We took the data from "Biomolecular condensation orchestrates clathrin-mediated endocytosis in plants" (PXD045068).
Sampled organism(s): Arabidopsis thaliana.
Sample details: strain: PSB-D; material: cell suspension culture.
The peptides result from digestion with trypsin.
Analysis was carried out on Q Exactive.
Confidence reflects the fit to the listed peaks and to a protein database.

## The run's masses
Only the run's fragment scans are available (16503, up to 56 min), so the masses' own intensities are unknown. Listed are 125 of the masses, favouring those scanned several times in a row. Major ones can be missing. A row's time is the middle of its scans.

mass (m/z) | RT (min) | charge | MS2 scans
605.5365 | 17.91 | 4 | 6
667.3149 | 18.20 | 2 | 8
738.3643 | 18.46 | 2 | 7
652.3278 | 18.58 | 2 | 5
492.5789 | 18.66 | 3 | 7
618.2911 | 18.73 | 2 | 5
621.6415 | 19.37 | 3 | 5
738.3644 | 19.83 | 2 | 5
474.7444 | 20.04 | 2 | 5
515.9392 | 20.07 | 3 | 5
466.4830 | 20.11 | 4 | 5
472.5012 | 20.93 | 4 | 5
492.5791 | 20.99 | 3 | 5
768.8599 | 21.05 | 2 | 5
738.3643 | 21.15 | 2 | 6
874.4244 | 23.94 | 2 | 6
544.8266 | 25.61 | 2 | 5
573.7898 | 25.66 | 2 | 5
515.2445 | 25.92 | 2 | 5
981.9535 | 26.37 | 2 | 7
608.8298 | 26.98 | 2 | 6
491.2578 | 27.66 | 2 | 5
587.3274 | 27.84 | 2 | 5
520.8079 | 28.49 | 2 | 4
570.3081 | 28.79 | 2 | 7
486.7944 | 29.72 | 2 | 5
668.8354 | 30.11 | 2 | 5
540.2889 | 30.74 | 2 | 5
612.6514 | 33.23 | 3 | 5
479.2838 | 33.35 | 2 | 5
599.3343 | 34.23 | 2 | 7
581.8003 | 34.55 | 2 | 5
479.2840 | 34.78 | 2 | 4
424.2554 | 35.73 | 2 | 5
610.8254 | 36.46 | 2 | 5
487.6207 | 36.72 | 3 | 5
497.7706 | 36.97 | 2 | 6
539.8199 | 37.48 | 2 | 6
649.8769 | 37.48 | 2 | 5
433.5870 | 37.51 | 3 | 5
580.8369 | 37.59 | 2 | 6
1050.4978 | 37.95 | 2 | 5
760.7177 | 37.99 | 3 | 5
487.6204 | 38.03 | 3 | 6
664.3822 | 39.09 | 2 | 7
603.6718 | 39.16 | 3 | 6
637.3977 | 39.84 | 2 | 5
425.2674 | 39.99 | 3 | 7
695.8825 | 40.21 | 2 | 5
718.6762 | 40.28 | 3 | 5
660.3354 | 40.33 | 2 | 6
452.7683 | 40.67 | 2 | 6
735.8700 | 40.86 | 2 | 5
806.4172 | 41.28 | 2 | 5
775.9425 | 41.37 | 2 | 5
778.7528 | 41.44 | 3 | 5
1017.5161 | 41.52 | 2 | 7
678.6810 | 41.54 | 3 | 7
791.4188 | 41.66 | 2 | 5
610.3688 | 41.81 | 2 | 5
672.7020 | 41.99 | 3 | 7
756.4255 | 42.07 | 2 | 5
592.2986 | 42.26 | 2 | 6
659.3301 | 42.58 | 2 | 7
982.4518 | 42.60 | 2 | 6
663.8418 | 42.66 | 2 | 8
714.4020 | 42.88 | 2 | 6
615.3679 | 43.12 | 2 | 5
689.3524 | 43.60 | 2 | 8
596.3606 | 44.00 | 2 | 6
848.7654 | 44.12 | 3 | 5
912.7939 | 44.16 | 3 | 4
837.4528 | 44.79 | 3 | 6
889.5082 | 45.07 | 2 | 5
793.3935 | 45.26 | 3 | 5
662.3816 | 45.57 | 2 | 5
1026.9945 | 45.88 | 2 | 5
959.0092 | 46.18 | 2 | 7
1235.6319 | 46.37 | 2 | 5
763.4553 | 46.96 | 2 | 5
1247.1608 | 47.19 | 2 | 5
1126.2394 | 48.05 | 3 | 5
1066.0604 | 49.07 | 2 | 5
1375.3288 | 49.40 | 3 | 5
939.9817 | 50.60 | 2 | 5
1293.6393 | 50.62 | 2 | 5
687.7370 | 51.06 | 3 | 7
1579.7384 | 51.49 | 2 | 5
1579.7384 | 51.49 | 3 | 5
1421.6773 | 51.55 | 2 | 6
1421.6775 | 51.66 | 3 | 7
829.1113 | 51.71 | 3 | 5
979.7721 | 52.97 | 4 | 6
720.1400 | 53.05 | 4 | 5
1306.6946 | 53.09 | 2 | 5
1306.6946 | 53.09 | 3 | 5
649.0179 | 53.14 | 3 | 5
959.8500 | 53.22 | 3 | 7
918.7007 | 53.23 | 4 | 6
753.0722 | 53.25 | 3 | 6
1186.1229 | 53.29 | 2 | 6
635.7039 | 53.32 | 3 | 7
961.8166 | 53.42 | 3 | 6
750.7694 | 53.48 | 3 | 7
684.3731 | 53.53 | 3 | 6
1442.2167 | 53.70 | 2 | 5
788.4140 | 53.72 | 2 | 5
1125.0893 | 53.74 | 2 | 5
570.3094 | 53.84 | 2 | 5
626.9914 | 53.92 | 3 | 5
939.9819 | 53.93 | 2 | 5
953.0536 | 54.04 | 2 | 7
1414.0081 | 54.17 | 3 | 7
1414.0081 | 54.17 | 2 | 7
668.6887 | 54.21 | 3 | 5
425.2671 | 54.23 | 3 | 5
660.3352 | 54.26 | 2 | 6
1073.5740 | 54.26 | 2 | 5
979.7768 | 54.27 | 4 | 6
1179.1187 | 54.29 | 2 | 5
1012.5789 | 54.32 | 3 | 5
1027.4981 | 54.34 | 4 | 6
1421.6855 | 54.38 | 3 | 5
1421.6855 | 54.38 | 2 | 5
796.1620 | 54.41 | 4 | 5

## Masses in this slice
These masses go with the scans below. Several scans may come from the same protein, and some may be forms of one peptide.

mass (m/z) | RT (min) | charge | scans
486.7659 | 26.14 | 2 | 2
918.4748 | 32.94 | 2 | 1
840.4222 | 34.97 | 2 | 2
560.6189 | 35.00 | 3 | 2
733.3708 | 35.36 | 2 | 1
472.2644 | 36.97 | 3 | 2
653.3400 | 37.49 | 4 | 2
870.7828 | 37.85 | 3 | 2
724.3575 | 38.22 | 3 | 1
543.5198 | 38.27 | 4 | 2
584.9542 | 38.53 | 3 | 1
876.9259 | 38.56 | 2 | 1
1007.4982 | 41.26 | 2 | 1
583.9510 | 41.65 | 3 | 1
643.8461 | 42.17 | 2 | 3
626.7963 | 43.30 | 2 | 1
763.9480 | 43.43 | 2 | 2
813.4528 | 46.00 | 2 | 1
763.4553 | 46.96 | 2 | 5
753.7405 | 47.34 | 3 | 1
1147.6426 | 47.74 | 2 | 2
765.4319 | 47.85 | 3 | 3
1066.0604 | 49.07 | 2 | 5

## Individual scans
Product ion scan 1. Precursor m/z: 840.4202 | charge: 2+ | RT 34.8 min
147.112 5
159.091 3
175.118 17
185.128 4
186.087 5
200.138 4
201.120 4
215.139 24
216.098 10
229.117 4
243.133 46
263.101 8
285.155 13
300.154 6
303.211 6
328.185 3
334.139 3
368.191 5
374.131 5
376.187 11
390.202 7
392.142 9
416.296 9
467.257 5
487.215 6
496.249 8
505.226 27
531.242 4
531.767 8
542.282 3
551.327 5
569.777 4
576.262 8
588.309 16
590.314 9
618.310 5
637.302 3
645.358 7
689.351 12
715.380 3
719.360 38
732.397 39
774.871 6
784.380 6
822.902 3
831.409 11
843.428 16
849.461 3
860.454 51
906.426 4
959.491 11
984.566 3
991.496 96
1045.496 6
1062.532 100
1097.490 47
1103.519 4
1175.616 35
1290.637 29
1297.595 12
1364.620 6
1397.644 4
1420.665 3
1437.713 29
Hits: {"LEFDLAMQSNDLKR": 0.99}
Ion assignments: y1 (175.12), y2 (303.21), y3 (416.30), y5 (645.36), y6 (732.40), y7 (860.45), y8 (991.50), y8^2 (496.25), y9 (1062.53), y9^2 (531.77), y10 (1175.62), y10^2 (588.31), y11 (1290.64), y12 (1437.71), y12^2 (719.36), b2 (243.13), b3 (390.20), b4 (505.23), b5 (618.31), b6 (689.35), y6-NH3 (715.38), y7-NH3 (843.43), y9-NH3 (1045.50), y11-NH3^2 (637.30), y12-NH3 (1420.67), y13-H2O^2 (774.87), b4-H2O (487.22), a2 (215.14), a5 (590.31), parent-H2O^2 (831.41), internal LA (185.13), internal QS (216.10), internal DL (229.12), internal FD (263.10), internal DLA (300.15), internal EFD-H2O (374.13), internal FDL (376.19), internal EFD (392.14)

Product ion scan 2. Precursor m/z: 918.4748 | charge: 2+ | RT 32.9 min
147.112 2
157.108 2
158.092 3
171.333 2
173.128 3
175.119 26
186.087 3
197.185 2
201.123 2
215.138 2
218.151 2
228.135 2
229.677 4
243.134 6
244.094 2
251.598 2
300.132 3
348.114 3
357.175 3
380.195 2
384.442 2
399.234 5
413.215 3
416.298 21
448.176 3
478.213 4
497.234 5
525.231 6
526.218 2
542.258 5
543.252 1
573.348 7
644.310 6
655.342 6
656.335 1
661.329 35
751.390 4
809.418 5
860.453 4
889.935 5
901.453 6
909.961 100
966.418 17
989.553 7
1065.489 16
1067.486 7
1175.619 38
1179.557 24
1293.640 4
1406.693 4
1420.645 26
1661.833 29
Against scan 1, this peptide measures about 156.11 Da heavier. Recurring here: scan 1's y1, y3, y7 and y10. Moved by the same mass: scan 1's b2 to 399.23 (b3 here), b4 to 661.33 (b5 here).
Hits: {"RLEFDLAMQSNDLKR": 0.90}
Ion assignments: y1 (175.12), y3 (416.30), y7 (860.45), y10 (1175.62), b3 (399.23), b5 (661.33), b12 (1420.65), b14 (1661.83), y1-H2O (157.11), y1-NH3 (158.09), b5-NH3 (644.31), parent-NH3^2 (909.96), internal LE-CO (215.14), internal LE (243.13)

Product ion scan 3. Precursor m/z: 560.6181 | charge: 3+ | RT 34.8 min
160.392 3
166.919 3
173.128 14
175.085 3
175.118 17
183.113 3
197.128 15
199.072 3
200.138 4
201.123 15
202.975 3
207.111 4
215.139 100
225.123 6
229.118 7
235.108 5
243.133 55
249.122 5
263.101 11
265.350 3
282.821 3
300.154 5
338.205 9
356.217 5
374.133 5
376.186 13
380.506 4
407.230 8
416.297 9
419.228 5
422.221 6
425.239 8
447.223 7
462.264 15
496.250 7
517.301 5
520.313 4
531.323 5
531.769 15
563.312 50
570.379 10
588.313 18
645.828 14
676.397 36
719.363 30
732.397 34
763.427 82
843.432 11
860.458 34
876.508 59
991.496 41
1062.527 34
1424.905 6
Same neutral mass as scan 1, at another charge and at about the same time. The peaks in common include that scan's y6, y7, y8, y8^2, y9, y9^2, y10^2 and y12^2.
Hits: {"LEFDLAMQSNDLKR": 0.99}
Ion assignments: y1 (175.12), y3 (416.30), y4 (531.32), y6 (732.40), y7 (860.46), y8 (991.50), y8^2 (496.25), y9 (1062.53), y9^2 (531.77), y10^2 (588.31), y11^2 (645.83), y12^2 (719.36), b2 (243.13), y3-NH3^2 (200.14), y7-NH3 (843.43), y7-NH3^2 (422.22), b2-H2O (225.12), a2 (215.14), internal DL-CO (201.12), internal DL (229.12), internal FD-CO (235.11), internal FD (263.10), internal DLA (300.15), internal FDL (376.19), internal FDLA (447.22)

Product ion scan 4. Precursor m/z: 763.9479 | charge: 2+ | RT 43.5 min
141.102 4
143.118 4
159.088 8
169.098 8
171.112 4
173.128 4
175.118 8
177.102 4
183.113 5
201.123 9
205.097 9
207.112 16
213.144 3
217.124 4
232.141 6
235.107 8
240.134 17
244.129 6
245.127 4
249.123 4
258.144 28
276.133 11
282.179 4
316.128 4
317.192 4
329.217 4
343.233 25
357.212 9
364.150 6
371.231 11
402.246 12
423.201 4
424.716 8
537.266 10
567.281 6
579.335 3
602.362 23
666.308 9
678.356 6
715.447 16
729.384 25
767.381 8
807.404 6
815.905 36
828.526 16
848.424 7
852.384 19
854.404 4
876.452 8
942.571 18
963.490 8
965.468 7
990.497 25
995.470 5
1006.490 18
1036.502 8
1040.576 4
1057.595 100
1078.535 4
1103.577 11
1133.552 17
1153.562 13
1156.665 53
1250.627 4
Hits: {"LSGLVN[+0.9840]NLISIGLGR": 0.98}
Ion assignments: y1 (175.12), y2 (232.14), y4 (402.25), y6 (602.36), y7 (715.45), y8 (828.53), y9 (942.57), y10 (1057.60), y11 (1156.67), b2 (201.12), b3 (258.14), b4 (371.23), y10-NH3 (1040.58), b2-H2O (183.11), b3-H2O (240.13), a2 (173.13), a4 (343.23), internal GL-CO (143.12), internal GL (171.11), internal SGLV (357.21)

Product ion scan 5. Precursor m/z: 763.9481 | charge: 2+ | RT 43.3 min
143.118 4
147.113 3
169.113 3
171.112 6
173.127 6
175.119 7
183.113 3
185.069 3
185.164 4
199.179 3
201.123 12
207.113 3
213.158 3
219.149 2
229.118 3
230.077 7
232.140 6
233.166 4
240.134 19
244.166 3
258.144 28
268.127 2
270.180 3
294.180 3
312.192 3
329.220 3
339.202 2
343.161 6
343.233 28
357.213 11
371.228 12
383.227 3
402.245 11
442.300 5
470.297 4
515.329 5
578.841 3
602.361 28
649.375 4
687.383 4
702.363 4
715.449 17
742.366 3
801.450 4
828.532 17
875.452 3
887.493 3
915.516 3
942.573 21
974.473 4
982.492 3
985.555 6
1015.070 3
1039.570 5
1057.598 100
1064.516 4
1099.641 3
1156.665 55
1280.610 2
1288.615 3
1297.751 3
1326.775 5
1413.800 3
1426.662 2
The same precursor as scan 4 and at about the same time. Recurring here: that scan's y2, y4, y6, y7, y8, y9, y10 and y11.
Hits: {"LSGLVN[+0.9840]NLISIGLGR": 0.98}
Ion assignments: y1 (175.12), y2 (232.14), y4 (402.25), y5 (515.33), y6 (602.36), y7 (715.45), y8 (828.53), y9 (942.57), y10 (1057.60), y11 (1156.67), y11^2 (578.84), y13 (1326.78), y14 (1413.80), b2 (201.12), b3 (258.14), b4 (371.23), b5 (470.30), b2-H2O (183.11), b3-H2O (240.13), a2 (173.13), a4 (343.23), a5 (442.30), internal GL-CO (143.12), internal GL (171.11), internal LV-CO (185.16), internal LV (213.16), internal N[+0.9840]N (230.08), internal GLV (270.18), internal N[+0.9840]NL (343.16), internal SGLV (357.21)

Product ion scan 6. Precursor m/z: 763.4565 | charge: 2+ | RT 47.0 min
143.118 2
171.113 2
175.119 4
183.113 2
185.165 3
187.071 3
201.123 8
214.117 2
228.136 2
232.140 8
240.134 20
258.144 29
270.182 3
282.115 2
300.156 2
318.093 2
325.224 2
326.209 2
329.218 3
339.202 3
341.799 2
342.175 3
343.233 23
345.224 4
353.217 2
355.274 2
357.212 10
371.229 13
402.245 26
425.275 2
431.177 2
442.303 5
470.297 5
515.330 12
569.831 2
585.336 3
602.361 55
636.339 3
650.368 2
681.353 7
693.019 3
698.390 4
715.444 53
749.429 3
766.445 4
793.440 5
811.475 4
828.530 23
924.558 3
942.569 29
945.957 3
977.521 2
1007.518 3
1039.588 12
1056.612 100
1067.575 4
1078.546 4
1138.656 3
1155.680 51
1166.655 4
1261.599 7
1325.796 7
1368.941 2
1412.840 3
Compared with scan 4, the neutral mass is about 0.98 Da lighter. Shared peaks include scan 4's b4, y1, y2, y4, y6, y7, y8 and y9. Moved by the same mass: scan 4's y10 to 1056.61, y11 to 1155.68.
Hits: {"LSGLVNNLISIGLGR": 0.99}
Ion assignments: y1 (175.12), y2 (232.14), y3 (345.22), y4 (402.25), y5 (515.33), y6 (602.36), y7 (715.44), y8 (828.53), y9 (942.57), y10 (1056.61), y11 (1155.68), y13 (1325.80), b2 (201.12), b3 (258.14), b4 (371.23), b5 (470.30), b7 (698.39), b8 (811.48), b9 (924.56), y6-NH3 (585.34), y10-NH3 (1039.59), y11-NH3 (1138.66), y11-NH3^2 (569.83), b2-H2O (183.11), b3-H2O (240.13), b4-H2O (353.22), b7-NH3 (681.35), a4 (343.23), a5 (442.30), internal GL-CO (143.12), internal GL (171.11), internal VN (214.12), internal NL (228.14), internal GLV (270.18), internal NNL (342.18), internal SGLV (357.21)

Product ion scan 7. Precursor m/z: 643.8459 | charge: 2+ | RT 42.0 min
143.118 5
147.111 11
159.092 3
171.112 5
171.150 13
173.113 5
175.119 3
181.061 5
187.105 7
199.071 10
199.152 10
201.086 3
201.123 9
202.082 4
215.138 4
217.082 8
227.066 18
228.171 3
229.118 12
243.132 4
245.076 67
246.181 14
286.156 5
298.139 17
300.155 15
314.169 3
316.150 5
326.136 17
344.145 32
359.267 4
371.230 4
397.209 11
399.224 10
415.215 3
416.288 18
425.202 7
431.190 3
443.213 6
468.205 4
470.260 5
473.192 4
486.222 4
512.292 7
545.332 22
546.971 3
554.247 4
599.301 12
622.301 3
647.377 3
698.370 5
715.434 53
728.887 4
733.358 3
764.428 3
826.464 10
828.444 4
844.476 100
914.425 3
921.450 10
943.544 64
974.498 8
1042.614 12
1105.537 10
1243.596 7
Hits: {"EDVVEAVEGIVK": 0.99}
Ion assignments: y1 (147.11), y2 (246.18), y3 (359.27), y4 (416.29), y5 (545.33), y7 (715.43), y8 (844.48), y9 (943.54), y10 (1042.61), b2 (245.08), b3 (344.15), b4 (443.21), y2-H2O (228.17), y8-H2O (826.46), b2-H2O (227.07), b3-H2O (326.14), b4-H2O (425.20), b5-H2O (554.25), a2 (217.08), a3 (316.15), internal AV-CO (143.12), internal AV (171.11), internal EA (201.09), internal VE-CO (201.12), internal VE (229.12), internal VEA (300.16), internal DVV (314.17), internal VVEA (399.22)

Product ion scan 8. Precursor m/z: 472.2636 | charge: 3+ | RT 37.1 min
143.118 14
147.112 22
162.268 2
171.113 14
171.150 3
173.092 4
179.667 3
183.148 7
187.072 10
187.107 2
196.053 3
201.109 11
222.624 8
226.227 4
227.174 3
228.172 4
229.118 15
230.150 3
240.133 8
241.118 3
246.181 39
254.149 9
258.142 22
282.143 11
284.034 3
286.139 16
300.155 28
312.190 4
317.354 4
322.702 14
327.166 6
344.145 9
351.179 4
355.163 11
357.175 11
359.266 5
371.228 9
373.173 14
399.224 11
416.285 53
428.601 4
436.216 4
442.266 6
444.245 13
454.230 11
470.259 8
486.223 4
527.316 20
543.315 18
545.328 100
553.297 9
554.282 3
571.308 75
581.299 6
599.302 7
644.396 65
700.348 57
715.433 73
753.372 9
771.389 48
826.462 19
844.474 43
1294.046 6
Relative to scan 7, this peptide measures about 128.09 Da heavier. Recurring here: scan 7's y1, y2, y3, y4, y5, y7 and y8. Moved by the same mass: scan 7's b2 to 373.17 (b3 here), b4 to 571.31 (b5 here).
Hits: {"KEDVVEAVEGIVK": 0.99}
Ion assignments: y1 (147.11), y2 (246.18), y3 (359.27), y4 (416.29), y5 (545.33), y6 (644.40), y6^2 (322.70), y7 (715.43), y8 (844.47), b2 (258.14), b3 (373.17), b5 (571.31), b6 (700.35), b7 (771.39), y2-H2O (228.17), y5-H2O (527.32), y8-H2O (826.46), b2-H2O (240.13), b2-NH3 (241.12), b3-H2O (355.16), b4-H2O (454.23), b5-H2O (553.30), b5-NH3 (554.28), b7-H2O (753.37), a2 (230.15), a5 (543.32), internal AV-CO (143.12), internal AV (171.11), internal EG (187.07), internal VE (229.12), internal VEA-H2O (282.14), internal VEG (286.14), internal VEA (300.16), internal EDV (344.15), internal AVEG (357.18), internal VVEA (399.22)

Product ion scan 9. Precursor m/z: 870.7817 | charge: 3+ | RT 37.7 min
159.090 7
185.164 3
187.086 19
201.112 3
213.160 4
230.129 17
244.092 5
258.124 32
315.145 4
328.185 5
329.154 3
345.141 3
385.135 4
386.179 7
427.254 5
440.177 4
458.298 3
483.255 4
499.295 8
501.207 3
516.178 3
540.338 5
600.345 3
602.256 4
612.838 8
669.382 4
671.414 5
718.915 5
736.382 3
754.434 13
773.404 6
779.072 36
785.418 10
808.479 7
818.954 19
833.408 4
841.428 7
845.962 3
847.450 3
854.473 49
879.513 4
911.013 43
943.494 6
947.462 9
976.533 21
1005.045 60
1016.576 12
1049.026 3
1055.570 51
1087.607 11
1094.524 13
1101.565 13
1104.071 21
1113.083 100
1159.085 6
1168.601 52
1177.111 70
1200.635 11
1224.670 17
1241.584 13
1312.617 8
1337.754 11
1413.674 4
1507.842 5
Hits: {"AWQDTGMLAEAVLHAHAHGRPTLK": 0.99}
Ion assignments: y4 (458.30), y6 (671.41), y7 (808.48), y8 (879.51), y9 (1016.58), y10 (1087.61), y11 (1224.67), y11^2 (612.84), y12 (1337.75), y12^2 (669.38), y13^2 (718.92), y14^2 (754.43), y15^2 (818.95), y16^2 (854.47), y17^2 (911.01), y18^2 (976.53), y19^2 (1005.05), y20^2 (1055.57), y21^2 (1113.08), y22^2 (1177.11), b2 (258.12), b3 (386.18), b4 (501.21), b5 (602.26), y16-NH3^2 (845.96), y21-H2O^2 (1104.07), y22-NH3^2 (1168.60), a2 (230.13), internal VL-CO (185.16), internal VL (213.16), internal QD (244.09), internal WQ (315.15), internal QDT (345.14), imm W (159.09)

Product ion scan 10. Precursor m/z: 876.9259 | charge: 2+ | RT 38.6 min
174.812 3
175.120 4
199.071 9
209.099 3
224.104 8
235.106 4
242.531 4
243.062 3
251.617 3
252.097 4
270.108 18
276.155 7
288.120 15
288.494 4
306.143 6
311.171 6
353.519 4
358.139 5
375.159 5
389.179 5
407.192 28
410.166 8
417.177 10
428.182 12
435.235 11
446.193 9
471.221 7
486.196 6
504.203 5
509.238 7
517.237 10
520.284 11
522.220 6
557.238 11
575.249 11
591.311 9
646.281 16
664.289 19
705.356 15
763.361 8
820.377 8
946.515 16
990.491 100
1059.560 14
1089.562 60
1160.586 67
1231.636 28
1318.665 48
Hits: {"ESAFSAAVLGDNALMEK": 0.99}
Ion assignments: y2 (276.16), y3 (407.19), y4 (520.28), y5 (591.31), y6 (705.36), y7 (820.38), y9 (990.49), y10 (1089.56), y11 (1160.59), y12 (1231.64), y13 (1318.67), b3 (288.12), b5 (522.22), b7 (664.29), b8 (763.36), y3-H2O (389.18), b2-H2O (199.07), b3-H2O (270.11), b4-H2O (417.18), b5-H2O (504.20), b6-H2O (575.25), b7-H2O (646.28), internal FS (235.11), internal SAF (306.14)

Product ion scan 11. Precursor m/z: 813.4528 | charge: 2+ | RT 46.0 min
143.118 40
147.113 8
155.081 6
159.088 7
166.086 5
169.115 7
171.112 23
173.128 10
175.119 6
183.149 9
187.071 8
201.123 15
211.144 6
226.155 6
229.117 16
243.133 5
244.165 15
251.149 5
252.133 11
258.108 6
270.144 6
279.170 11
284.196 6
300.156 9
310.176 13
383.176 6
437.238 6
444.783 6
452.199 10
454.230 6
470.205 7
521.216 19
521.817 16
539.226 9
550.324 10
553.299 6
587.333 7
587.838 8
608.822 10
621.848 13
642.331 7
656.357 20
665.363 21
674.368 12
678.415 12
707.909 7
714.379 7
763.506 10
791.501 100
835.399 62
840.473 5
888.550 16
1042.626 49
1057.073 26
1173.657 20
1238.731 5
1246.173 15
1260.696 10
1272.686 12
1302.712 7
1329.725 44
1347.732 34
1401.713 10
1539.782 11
Hits: {"KPPIEILPPGMSSIF": 0.99}
Ion assignments: y1 (166.09), y2 (279.17), y8 (835.40), b2 (226.16), b6 (678.42), b7 (791.50), b8 (888.55), b8^2 (444.78), b10 (1042.63), b10^2 (521.82), b11 (1173.66), b11^2 (587.33), b12 (1260.70), b13 (1347.73), b13^2 (674.37), b12-H2O^2 (621.85), b13-H2O (1329.73), b13-H2O^2 (665.36), a7 (763.51), internal PG (155.08), internal SI-CO (173.13), internal PI-CO (183.15), internal SI (201.12), internal PI (211.14), internal IE (243.13), internal PPG (252.13), internal PPGM (383.18), internal PPIE (437.24), internal PPGMS (470.21), internal PPIEI (550.32), b11^2 isotope (587.84)

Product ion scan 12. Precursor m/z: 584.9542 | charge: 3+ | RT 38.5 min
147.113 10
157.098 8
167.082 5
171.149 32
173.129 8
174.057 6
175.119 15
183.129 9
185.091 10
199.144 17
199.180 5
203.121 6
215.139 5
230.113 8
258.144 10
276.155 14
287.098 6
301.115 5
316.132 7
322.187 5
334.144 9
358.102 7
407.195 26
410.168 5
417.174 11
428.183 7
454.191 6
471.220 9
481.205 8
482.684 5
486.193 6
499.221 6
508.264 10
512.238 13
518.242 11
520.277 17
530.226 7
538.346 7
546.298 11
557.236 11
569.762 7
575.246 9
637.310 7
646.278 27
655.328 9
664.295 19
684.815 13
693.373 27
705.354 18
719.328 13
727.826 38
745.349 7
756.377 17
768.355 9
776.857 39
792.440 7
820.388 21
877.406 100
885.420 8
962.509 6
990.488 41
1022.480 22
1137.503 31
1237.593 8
Same neutral mass as scan 10, at another charge and at about the same time. Shared peaks include scan 10's b7, y2, y3, y4, y6, y7 and y9.
Hits: {"ESAFSAAVLGDNALMEK": 0.99}
Ion assignments: y1 (147.11), y2 (276.16), y3 (407.20), y4 (520.28), y6 (705.35), y7 (820.39), y8 (877.41), y9 (990.49), b7 (664.30), y2-H2O (258.14), b4-H2O (417.17), b6-H2O (575.25), b7-H2O (646.28), b8-H2O (745.35), internal SAA (230.11), internal GDN (287.10), internal DNA (301.12)

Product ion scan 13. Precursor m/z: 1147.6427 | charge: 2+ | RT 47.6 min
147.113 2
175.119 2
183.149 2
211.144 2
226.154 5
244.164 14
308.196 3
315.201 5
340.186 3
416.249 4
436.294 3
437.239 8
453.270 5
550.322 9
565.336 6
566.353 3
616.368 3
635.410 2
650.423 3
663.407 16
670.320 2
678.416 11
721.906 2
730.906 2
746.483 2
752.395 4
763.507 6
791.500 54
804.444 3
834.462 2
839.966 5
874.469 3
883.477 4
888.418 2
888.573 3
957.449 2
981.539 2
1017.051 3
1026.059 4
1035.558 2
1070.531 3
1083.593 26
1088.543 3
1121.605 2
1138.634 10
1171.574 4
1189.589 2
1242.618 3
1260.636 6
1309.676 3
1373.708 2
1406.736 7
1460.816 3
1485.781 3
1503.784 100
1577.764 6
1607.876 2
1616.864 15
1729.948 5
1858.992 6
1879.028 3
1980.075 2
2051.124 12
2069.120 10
Against scan 11, this peptide measures about 668.38 Da heavier. The peaks in common include that scan's b2, b6 and b7. Shifted by that mass: scan 11's y1 to 834.46 (y8 here), y8 to 1503.78 (y15 here).
Hits: {"KPPIEILPPGMSSIFASITAPK": 0.99}
Ion assignments: y1 (147.11), y2 (244.16), y3 (315.20), y4 (416.25), y6 (616.37), y8 (834.46), y11 (1121.61), y13 (1309.68), y14 (1406.74), y15 (1503.78), y15^2 (752.40), y16 (1616.86), y17 (1729.95), y18 (1858.99), y20 (2069.12), y21^2 (1083.59), b2 (226.15), b4 (436.29), b5 (565.34), b6 (678.42), b7 (791.50), b14 (1460.82), b14^2 (730.91), b15 (1607.88), b15^2 (804.44), b16^2 (839.97), b17^2 (883.48), b18 (1879.03), b19 (1980.08), b20 (2051.12), b20^2 (1026.06), y15-H2O (1485.78), b14-H2O^2 (721.91), b17-H2O^2 (874.47), b19-H2O^2 (981.54), b20-H2O^2 (1017.05), a6 (650.42), a7 (763.51), parent-H2O^2 (1138.63), internal PI-CO (183.15), internal PI (211.14), internal PPI (308.20), internal PIE (340.19), internal PPIE (437.24), internal PIEI (453.27), internal PPIEI (550.32), internal PIEIL (566.35), internal PPIEIL (663.41)

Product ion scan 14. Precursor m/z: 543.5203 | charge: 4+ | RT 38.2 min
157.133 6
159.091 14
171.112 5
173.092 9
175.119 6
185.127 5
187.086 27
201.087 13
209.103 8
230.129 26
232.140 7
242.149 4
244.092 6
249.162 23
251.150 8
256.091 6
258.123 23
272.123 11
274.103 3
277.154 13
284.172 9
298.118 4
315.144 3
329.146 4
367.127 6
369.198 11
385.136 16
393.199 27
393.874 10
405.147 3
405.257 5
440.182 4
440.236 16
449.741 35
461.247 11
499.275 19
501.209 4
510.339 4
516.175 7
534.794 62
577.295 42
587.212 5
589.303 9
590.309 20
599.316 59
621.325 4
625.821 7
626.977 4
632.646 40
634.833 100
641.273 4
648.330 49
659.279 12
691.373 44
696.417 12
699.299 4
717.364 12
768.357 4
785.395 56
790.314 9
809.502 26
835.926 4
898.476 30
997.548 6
Against scan 9, this peptide measures about 439.27 Da lighter. Shared peaks include scan 9's b2 and b4. Shifted by that mass: scan 9's y6 to 232.14 (y2 here), y7 to 369.20 (y3 here), y8 to 440.24 (y4 here), y9 to 577.30 (y5 here), y10 to 648.33 (y6 here).
Hits: {"AWQDTGMLAEAVLHAHAHGR": 0.99}
Ion assignments: y1 (175.12), y2 (232.14), y3 (369.20), y4 (440.24), y5 (577.30), y6 (648.33), y7 (785.40), y7^2 (393.20), y8 (898.48), y8^2 (449.74), y9 (997.55), y9^2 (499.28), y10^2 (534.79), y11^2 (599.32), y12^2 (634.83), y13^2 (691.37), y13^3 (461.25), y16^2 (835.93), b2 (258.12), b4 (501.21), b6 (659.28), b7 (790.31), y7-NH3 (768.36), y11-H2O^2 (590.31), b6-H2O (641.27), a2 (230.13), internal LA-CO (157.13), internal AV (171.11), internal AE-CO (173.09), internal LA (185.13), internal AE (201.09), internal HA (209.10), internal QD (244.09), internal LH (251.15), internal DTG-H2O (256.09), internal AEA (272.12), internal DTG (274.10), internal WQ (315.14), internal DTGM (405.15), imm W (159.09)

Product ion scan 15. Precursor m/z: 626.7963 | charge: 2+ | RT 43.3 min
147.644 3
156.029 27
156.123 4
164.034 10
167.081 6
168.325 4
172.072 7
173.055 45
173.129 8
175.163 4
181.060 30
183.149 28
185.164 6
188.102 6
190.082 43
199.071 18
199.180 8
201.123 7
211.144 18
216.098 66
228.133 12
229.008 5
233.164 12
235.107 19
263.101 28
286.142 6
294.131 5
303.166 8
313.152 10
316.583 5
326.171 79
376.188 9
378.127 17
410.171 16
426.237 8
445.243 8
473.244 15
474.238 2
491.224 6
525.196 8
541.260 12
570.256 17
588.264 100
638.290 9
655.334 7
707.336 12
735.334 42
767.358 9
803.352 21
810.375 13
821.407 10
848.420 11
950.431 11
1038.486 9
Hits: {"SQPIDFDFLNG": 0.99}
Ion assignments: y2 (190.08), y3 (303.17), b2 (216.10), b3 (313.15), b4 (426.24), b5 (541.26), b7 (803.35), b8 (950.43), y2-H2O (172.07), y2-NH3 (173.06), y3-NH3 (286.14), b2-NH3 (199.07), a2 (188.10), internal PID (326.17), internal IDF (376.19), internal DFD (378.13), internal FDF (410.17), internal DFDF (525.20), internal PIDFD (588.26), internal PIDFDF (735.33)

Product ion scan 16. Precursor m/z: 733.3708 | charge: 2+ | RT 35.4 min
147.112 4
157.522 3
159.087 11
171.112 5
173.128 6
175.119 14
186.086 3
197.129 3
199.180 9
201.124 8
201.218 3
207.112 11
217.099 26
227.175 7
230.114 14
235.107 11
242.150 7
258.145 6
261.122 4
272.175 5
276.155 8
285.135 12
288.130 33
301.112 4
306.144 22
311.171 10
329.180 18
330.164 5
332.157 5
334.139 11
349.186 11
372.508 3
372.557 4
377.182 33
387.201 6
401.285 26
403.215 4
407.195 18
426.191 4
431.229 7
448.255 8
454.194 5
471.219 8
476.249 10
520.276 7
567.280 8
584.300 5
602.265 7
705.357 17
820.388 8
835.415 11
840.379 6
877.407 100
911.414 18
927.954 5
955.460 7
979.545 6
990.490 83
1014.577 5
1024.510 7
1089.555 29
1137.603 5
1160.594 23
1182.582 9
Against scan 10, the neutral mass is about 287.11 Da lighter. The peaks in common include that scan's y2, y3, y4, y6, y7, y9, y10 and y11. Moved by the same mass: that scan's b5 to 235.11 (b2 here), b7 to 377.18 (b4 here), b8 to 476.25 (b5 here).
Hits: {"FSAAVLGDNALMEK": 0.99}
Ion assignments: y1 (147.11), y2 (276.16), y3 (407.20), y4 (520.28), y6 (705.36), y7 (820.39), y8 (877.41), y9 (990.49), y10 (1089.56), y11 (1160.59), b2 (235.11), b3 (306.14), b4 (377.18), b5 (476.25), y2-H2O (258.15), b2-H2O (217.10), b3-H2O (288.13), a2 (207.11), a4 (349.19), a5 (448.26), internal AV (171.11), internal NA (186.09), internal SAA (230.11), internal AAV (242.15), internal DNA (301.11), internal SAAV (329.18)

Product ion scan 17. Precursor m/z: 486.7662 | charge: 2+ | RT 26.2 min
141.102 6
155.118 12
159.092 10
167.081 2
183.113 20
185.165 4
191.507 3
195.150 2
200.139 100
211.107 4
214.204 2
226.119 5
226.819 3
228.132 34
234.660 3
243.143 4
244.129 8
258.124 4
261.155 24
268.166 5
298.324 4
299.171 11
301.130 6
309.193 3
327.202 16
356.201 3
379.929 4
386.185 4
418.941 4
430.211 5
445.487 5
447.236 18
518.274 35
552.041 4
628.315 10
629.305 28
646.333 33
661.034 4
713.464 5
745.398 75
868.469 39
Hits: {"NLVQAWNK": 0.99}
Ion assignments: y2 (261.16), y3 (447.24), y4 (518.27), y5 (646.33), y6 (745.40), b2 (228.13), b3 (327.20), y2-H2O (243.14), y2-NH3 (244.13), y3-NH3 (430.21), y5-NH3 (629.31), b2-NH3 (211.11), b3-H2O (309.19), a2 (200.14), internal AW (258.12), internal VQA (299.17), internal WN (301.13), internal QAW (386.19), imm W (159.09)

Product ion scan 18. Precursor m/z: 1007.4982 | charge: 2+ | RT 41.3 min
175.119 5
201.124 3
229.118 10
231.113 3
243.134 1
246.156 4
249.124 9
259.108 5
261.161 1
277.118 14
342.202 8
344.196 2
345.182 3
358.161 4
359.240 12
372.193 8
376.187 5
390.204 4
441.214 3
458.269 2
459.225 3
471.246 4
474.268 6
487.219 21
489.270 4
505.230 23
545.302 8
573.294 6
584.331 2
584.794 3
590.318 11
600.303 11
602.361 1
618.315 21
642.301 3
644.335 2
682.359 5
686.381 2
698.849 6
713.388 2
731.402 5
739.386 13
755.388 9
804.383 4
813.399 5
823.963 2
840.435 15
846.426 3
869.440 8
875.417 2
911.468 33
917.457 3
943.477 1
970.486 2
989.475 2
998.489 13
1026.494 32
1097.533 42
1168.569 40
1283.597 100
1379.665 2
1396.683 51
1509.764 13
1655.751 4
Hits: {"EFLDLIDAADATGHADIAR": 0.99}
Ion assignments: y1 (175.12), y2 (246.16), y3 (359.24), y4 (474.27), y5 (545.30), y6 (682.36), y7 (739.39), y8 (840.44), y9 (911.47), y10 (1026.49), y11 (1097.53), y12 (1168.57), y12^2 (584.79), y13 (1283.60), y13^2 (642.30), y14 (1396.68), y14^2 (698.85), y15 (1509.76), y15^2 (755.39), y17^2 (869.44), b2 (277.12), b3 (390.20), b4 (505.23), b5 (618.32), b6 (731.40), b7 (846.43), b8 (917.46), b16 (1655.75), y14-NH3 (1379.67), y16-NH3^2 (804.38), b2-H2O (259.11), b3-H2O (372.19), b4-H2O (487.22), b5-H2O (600.30), b6-H2O (713.39), b9-H2O (970.49), a2 (249.12), a5 (590.32), parent-H2O^2 (998.49), internal LD-CO (201.12), internal LD (229.12), internal FL (261.16), internal LDL (342.20), internal FLD (376.19), internal FLDL (489.27)

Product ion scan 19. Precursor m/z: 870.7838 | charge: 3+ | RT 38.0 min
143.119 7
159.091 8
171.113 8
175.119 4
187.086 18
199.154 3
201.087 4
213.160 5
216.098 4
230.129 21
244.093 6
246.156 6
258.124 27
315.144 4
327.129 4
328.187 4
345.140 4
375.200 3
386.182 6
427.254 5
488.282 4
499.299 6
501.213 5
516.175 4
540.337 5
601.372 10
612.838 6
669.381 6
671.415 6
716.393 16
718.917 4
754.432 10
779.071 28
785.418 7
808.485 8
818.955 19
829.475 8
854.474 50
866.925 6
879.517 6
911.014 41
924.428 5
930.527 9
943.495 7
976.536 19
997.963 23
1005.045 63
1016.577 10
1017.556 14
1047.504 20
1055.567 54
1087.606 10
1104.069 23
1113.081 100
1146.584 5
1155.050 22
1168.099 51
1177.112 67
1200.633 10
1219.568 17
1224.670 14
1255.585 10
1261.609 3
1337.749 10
Same precursor as scan 9 and at about the same time. Shared peaks include scan 9's y15^2, y16^2, y17^2, y18^2, y19^2, y20^2, y21^2 and y22^2.
Hits: {"AWQDTGMLAEAVLHAHAHGRPTLK": 0.99}
Ion assignments: y6 (671.42), y7 (808.49), y8 (879.52), y9 (1016.58), y10 (1087.61), y11 (1224.67), y11^2 (612.84), y12 (1337.75), y12^2 (669.38), y13^2 (718.92), y14^2 (754.43), y15^2 (818.96), y16^2 (854.47), y17^2 (911.01), y18^2 (976.54), y19^2 (1005.05), y20^2 (1055.57), y21^2 (1113.08), y22^2 (1177.11), b2 (258.12), b3 (386.18), b4 (501.21), y21-H2O^2 (1104.07), y22-H2O^2 (1168.10), b12-H2O (1255.59), a2 (230.13), internal AV-CO (143.12), internal AV (171.11), internal AE (201.09), internal VL (213.16), internal QD-CO (216.10), internal QD (244.09), internal WQ (315.14), internal QDT-H2O (327.13), internal QDT (345.14), imm W (159.09)

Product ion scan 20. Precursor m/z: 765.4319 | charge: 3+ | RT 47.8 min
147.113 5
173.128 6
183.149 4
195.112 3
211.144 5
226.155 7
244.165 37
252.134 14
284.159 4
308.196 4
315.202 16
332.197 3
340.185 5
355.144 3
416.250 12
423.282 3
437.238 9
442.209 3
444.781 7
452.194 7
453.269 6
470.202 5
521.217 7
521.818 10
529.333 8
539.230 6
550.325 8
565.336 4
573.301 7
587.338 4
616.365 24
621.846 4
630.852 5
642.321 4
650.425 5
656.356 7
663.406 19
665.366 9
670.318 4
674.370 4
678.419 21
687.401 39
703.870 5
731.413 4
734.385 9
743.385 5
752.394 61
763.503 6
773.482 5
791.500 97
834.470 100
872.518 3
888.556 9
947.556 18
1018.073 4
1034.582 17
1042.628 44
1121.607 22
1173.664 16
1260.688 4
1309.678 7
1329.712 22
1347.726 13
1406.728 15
Same neutral mass as scan 13, in a different charge state and at about the same time. Shared peaks include scan 13's y3, y4, y6, y8, y11, y13, y14 and y15^2.
Hits: {"KPPIEILPPGMSSIFASITAPK": 0.99}
Ion assignments: y1 (147.11), y2 (244.17), y3 (315.20), y4 (416.25), y5 (529.33), y6 (616.37), y7 (687.40), y8 (834.47), y9 (947.56), y10 (1034.58), y11 (1121.61), y13 (1309.68), y14 (1406.73), y14^2 (703.87), y15^2 (752.39), b2 (226.16), b5 (565.34), b6 (678.42), b7 (791.50), b8 (888.56), b8^2 (444.78), b10 (1042.63), b10^2 (521.82), b11 (1173.66), b11^2 (587.34), b12 (1260.69), b12^2 (630.85), b13 (1347.73), b13^2 (674.37), y15-H2O^2 (743.39), b7-H2O (773.48), b12-H2O^2 (621.85), b13-H2O (1329.71), b13-H2O^2 (665.37), a6 (650.43), a7 (763.50), internal PI-CO (183.15), internal PP (195.11), internal PI (211.14), internal PPG (252.13), internal PPI (308.20), internal IFA (332.20), internal PIE (340.19), internal PPIE (437.24), internal PIEI (453.27), internal PPGMS (470.20), internal PPIEI (550.33), internal PPIEIL (663.41)

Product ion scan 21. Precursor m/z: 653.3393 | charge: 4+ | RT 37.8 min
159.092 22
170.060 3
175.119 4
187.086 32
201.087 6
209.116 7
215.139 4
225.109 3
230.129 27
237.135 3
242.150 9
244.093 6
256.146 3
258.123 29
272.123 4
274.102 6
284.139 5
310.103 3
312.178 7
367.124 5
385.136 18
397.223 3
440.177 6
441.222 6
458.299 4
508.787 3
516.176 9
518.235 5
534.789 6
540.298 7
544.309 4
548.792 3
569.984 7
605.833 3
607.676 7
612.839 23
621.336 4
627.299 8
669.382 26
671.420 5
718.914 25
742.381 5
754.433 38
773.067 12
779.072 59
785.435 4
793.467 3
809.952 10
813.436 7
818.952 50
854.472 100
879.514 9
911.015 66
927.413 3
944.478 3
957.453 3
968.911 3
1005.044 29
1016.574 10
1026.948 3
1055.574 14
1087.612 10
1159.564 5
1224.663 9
The same neutral mass as scan 19, at another charge and at about the same time. The peaks in common include that scan's y12^2, y13^2, y14^2, y15^2, y16^2, y17^2, y19^2 and y20^2.
Hits: {"AWQDTGMLAEAVLHAHAHGRPTLK": 0.99}
Ion assignments: y4 (458.30), y6 (671.42), y8 (879.51), y9 (1016.57), y9^2 (508.79), y10 (1087.61), y10^2 (544.31), y11 (1224.66), y11^2 (612.84), y12^2 (669.38), y13^2 (718.91), y14^2 (754.43), y15^2 (818.95), y16^2 (854.47), y16^3 (569.98), y17^2 (911.02), y17^3 (607.68), y19^2 (1005.04), y20^2 (1055.57), b2 (258.12), y15-H2O^2 (809.95), a2 (230.13), internal AE (201.09), internal TL (215.14), internal QD (244.09), internal AEA (272.12), internal DTG (274.10), imm W (159.09)

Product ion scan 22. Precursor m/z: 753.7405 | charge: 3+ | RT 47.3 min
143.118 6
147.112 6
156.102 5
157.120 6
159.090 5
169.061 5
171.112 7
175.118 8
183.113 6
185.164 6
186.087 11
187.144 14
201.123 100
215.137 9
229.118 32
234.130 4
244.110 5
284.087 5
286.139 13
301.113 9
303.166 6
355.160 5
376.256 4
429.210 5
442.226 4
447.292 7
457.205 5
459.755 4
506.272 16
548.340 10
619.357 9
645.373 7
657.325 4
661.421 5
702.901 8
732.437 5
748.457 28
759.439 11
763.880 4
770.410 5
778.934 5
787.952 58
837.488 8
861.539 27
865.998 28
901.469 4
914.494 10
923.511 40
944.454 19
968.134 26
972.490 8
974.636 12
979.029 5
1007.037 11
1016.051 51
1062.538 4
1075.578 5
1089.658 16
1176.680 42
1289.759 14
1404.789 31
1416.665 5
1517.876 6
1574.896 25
Hits: {"DIGQDGVGLDLSDILSLTATKK": 0.99}
Ion assignments: y1 (147.11), y3 (376.26), y4 (447.29), y5 (548.34), y6 (661.42), y7 (748.46), y8 (861.54), y10 (1089.66), y11 (1176.68), y12 (1289.76), y13 (1404.79), y13^2 (702.90), y14 (1517.88), y14^2 (759.44), y15 (1574.90), y15^2 (787.95), y16^2 (837.49), y17^2 (866.00), y18^2 (923.51), y20^2 (1016.05), b2 (229.12), b3 (286.14), y19-NH3^2 (979.03), y20-H2O^2 (1007.04), a2 (201.12), internal IG-CO (143.12), internal IG (171.11), internal GQ (186.09), internal LT-CO (187.14), internal LT (215.14), internal GQD (301.11)

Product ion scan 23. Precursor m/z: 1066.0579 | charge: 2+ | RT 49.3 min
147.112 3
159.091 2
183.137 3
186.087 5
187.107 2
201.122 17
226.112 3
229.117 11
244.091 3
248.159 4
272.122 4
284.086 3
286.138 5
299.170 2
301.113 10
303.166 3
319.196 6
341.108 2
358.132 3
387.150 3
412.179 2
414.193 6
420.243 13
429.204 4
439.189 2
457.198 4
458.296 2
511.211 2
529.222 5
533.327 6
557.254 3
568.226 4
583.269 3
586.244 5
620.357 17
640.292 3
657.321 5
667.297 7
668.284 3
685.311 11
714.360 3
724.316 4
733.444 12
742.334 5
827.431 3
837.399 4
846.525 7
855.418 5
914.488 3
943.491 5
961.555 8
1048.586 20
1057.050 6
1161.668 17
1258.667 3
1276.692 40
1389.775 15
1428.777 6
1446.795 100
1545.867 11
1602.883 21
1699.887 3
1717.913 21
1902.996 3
Relative to scan 22, this peptide measures about 128.10 Da lighter. Shared peaks include that scan's b2, b3 and y1. Shifted by that mass: scan 22's y3 to 248.16 (y2 here), y4 to 319.20 (y3 here), y5 to 420.24 (y4 here), y6 to 533.33 (y5 here), y7 to 620.36 (y6 here).
Hits: {"DIGQDGVGLDLSDILSLTATK": 0.99}
Ion assignments: y1 (147.11), y2 (248.16), y3 (319.20), y4 (420.24), y5 (533.33), y6 (620.36), y7 (733.44), y8 (846.53), y9 (961.56), y10 (1048.59), y11 (1161.67), y12 (1276.69), y13 (1389.78), y14 (1446.80), y15 (1545.87), y16 (1602.88), y17 (1717.91), y19 (1903.00), b2 (229.12), b3 (286.14), b4 (414.19), b5 (529.22), b6 (586.24), b7 (685.31), b8 (742.33), b9 (855.42), y14-H2O (1428.78), y17-H2O (1699.89), y18-H2O^2 (914.49), y19-NH3^2 (943.49), b5-H2O (511.21), b7-H2O (667.30), b7-NH3 (668.28), b8-H2O (724.32), b9-H2O (837.40), a2 (201.12), a7 (657.32), parent-H2O^2 (1057.05), internal GQ (186.09), internal QD (244.09), internal DGV (272.12), internal IGQ (299.17), internal GQD (301.11), internal GQDG (358.13)

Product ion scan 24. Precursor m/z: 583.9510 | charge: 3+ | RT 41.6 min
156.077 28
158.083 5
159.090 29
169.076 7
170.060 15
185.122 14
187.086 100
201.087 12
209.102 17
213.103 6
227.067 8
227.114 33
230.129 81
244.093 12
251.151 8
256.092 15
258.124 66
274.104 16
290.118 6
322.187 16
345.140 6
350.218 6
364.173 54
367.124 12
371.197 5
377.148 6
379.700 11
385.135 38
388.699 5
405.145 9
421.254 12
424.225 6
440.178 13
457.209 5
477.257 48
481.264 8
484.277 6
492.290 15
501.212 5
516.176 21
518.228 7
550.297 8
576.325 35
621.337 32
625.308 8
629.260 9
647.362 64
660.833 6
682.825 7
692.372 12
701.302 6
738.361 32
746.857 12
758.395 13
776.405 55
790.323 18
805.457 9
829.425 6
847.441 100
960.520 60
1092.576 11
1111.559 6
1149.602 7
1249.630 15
Against scan 14, the neutral mass is about 421.22 Da lighter. Shared peaks include scan 14's b2, b4 and b7. Shifted by that mass: that scan's y5 to 156.08 (y1 here), y6 to 227.11 (y2 here), y7 to 364.17 (y3 here), y8 to 477.26 (y4 here), y9 to 576.33 (y5 here).
Hits: {"AWQDTGMLAEAVLHAH": 0.99}
Ion assignments: y1 (156.08), y2 (227.11), y3 (364.17), y4 (477.26), y5 (576.33), y6 (647.36), y7 (776.41), y8 (847.44), y8^2 (424.23), y9 (960.52), y12 (1249.63), b2 (258.12), b4 (501.21), b7 (790.32), y2-H2O (209.10), y7-H2O (758.40), y7-H2O^2 (379.70), y8-H2O (829.43), a2 (230.13), internal AE (201.09), internal QD (244.09), internal LH (251.15), internal DTG-H2O (256.09), internal DTG (274.10), internal TGM (290.12), internal LHA (322.19), internal QDT (345.14), internal VLH (350.22), internal DTGM (405.15), internal AVLH (421.25), imm W (159.09)

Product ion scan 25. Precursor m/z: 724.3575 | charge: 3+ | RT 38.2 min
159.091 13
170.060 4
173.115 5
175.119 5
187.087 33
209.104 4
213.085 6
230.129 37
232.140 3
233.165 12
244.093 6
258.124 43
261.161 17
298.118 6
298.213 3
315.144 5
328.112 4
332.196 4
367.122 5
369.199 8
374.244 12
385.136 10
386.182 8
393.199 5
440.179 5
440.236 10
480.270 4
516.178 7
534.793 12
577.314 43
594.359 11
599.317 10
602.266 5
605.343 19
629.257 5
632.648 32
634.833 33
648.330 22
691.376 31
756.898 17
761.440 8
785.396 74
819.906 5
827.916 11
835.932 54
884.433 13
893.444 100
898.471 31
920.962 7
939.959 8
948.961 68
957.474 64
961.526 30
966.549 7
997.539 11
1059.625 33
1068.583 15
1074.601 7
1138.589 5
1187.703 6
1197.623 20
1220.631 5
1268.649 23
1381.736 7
Same neutral mass as scan 14, at another charge and at about the same time. Recurring here: scan 14's y7^2, y8, y9, y10^2, y11^2, y12^2, y13^2 and y16^2.
Hits: {"AWQDTGMLAEAVLHAHAHGR": 0.99}
Ion assignments: y1 (175.12), y2 (232.14), y3 (369.20), y4 (440.24), y6 (648.33), y7 (785.40), y7^2 (393.20), y8 (898.47), y9 (997.54), y10 (1068.58), y10^2 (534.79), y11 (1197.62), y11^2 (599.32), y12 (1268.65), y12^2 (634.83), y13 (1381.74), y13^2 (691.38), y14^2 (756.90), y16^2 (835.93), y17^2 (893.44), y18^2 (957.47), b2 (258.12), b3 (386.18), y17-H2O^2 (884.43), y18-NH3^2 (948.96), a2 (230.13), internal HA (209.10), internal QD (244.09), internal WQ (315.14), imm W (159.09)

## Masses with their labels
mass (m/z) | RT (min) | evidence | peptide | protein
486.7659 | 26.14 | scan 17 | NLVQAWNK | TWD40-2
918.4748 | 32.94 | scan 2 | RLEFDLAMQSNDLKR | TWD40-2
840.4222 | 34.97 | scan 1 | LEFDLAMQSNDLKR | TWD40-2
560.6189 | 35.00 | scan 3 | LEFDLAMQSNDLKR | TWD40-2
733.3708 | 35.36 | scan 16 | FSAAVLGDNALMEK | TWD40-2
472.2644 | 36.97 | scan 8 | KEDVVEAVEGIVK | TWD40-2
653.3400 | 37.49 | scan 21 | AWQDTGMLAEAVLHAHAHGRPTLK | TWD40-2
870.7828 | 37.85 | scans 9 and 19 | AWQDTGMLAEAVLHAHAHGRPTLK | TWD40-2
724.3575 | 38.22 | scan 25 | AWQDTGMLAEAVLHAHAHGR | TWD40-2
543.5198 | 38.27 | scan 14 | AWQDTGMLAEAVLHAHAHGR | TWD40-2
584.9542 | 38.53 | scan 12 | ESAFSAAVLGDNALMEK | TWD40-2
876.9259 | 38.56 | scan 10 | ESAFSAAVLGDNALMEK | TWD40-2
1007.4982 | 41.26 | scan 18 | EFLDLIDAADATGHADIAR | TWD40-2
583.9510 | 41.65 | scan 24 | AWQDTGMLAEAVLHAH | TWD40-2
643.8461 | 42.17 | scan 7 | EDVVEAVEGIVK | TWD40-2
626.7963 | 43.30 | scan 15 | SQPIDFDFLNG | TWD40-2
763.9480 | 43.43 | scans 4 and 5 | LSGLVN[+0.9840]NLISIGLGR | TWD40-2
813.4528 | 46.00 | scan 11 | KPPIEILPPGMSSIF | TWD40-2
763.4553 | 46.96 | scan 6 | LSGLVNNLISIGLGR | TWD40-2
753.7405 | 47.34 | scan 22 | DIGQDGVGLDLSDILSLTATKK | TWD40-2
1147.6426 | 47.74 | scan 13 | KPPIEILPPGMSSIFASITAPK | TWD40-2
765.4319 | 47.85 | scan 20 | KPPIEILPPGMSSIFASITAPK | TWD40-2
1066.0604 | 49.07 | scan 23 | DIGQDGVGLDLSDILSLTATK | TWD40-2

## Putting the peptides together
- Scans 1, 2, 3, 4, 5, 6, 7, 8, 9, 10, 11, 12, 13, 14, 15, 16, 17, 18, 19, 20, 21, 22, 23, 24 and 25: 17 peptides of Transducin/WD40 repeat-like superfamily protein (TWD40-2, F4KIH8). These scans cover residues 950-964, 977-1010, 1014-1032, 1069-1132, 1170-1191 and 1367-1377 of its 1377 residues.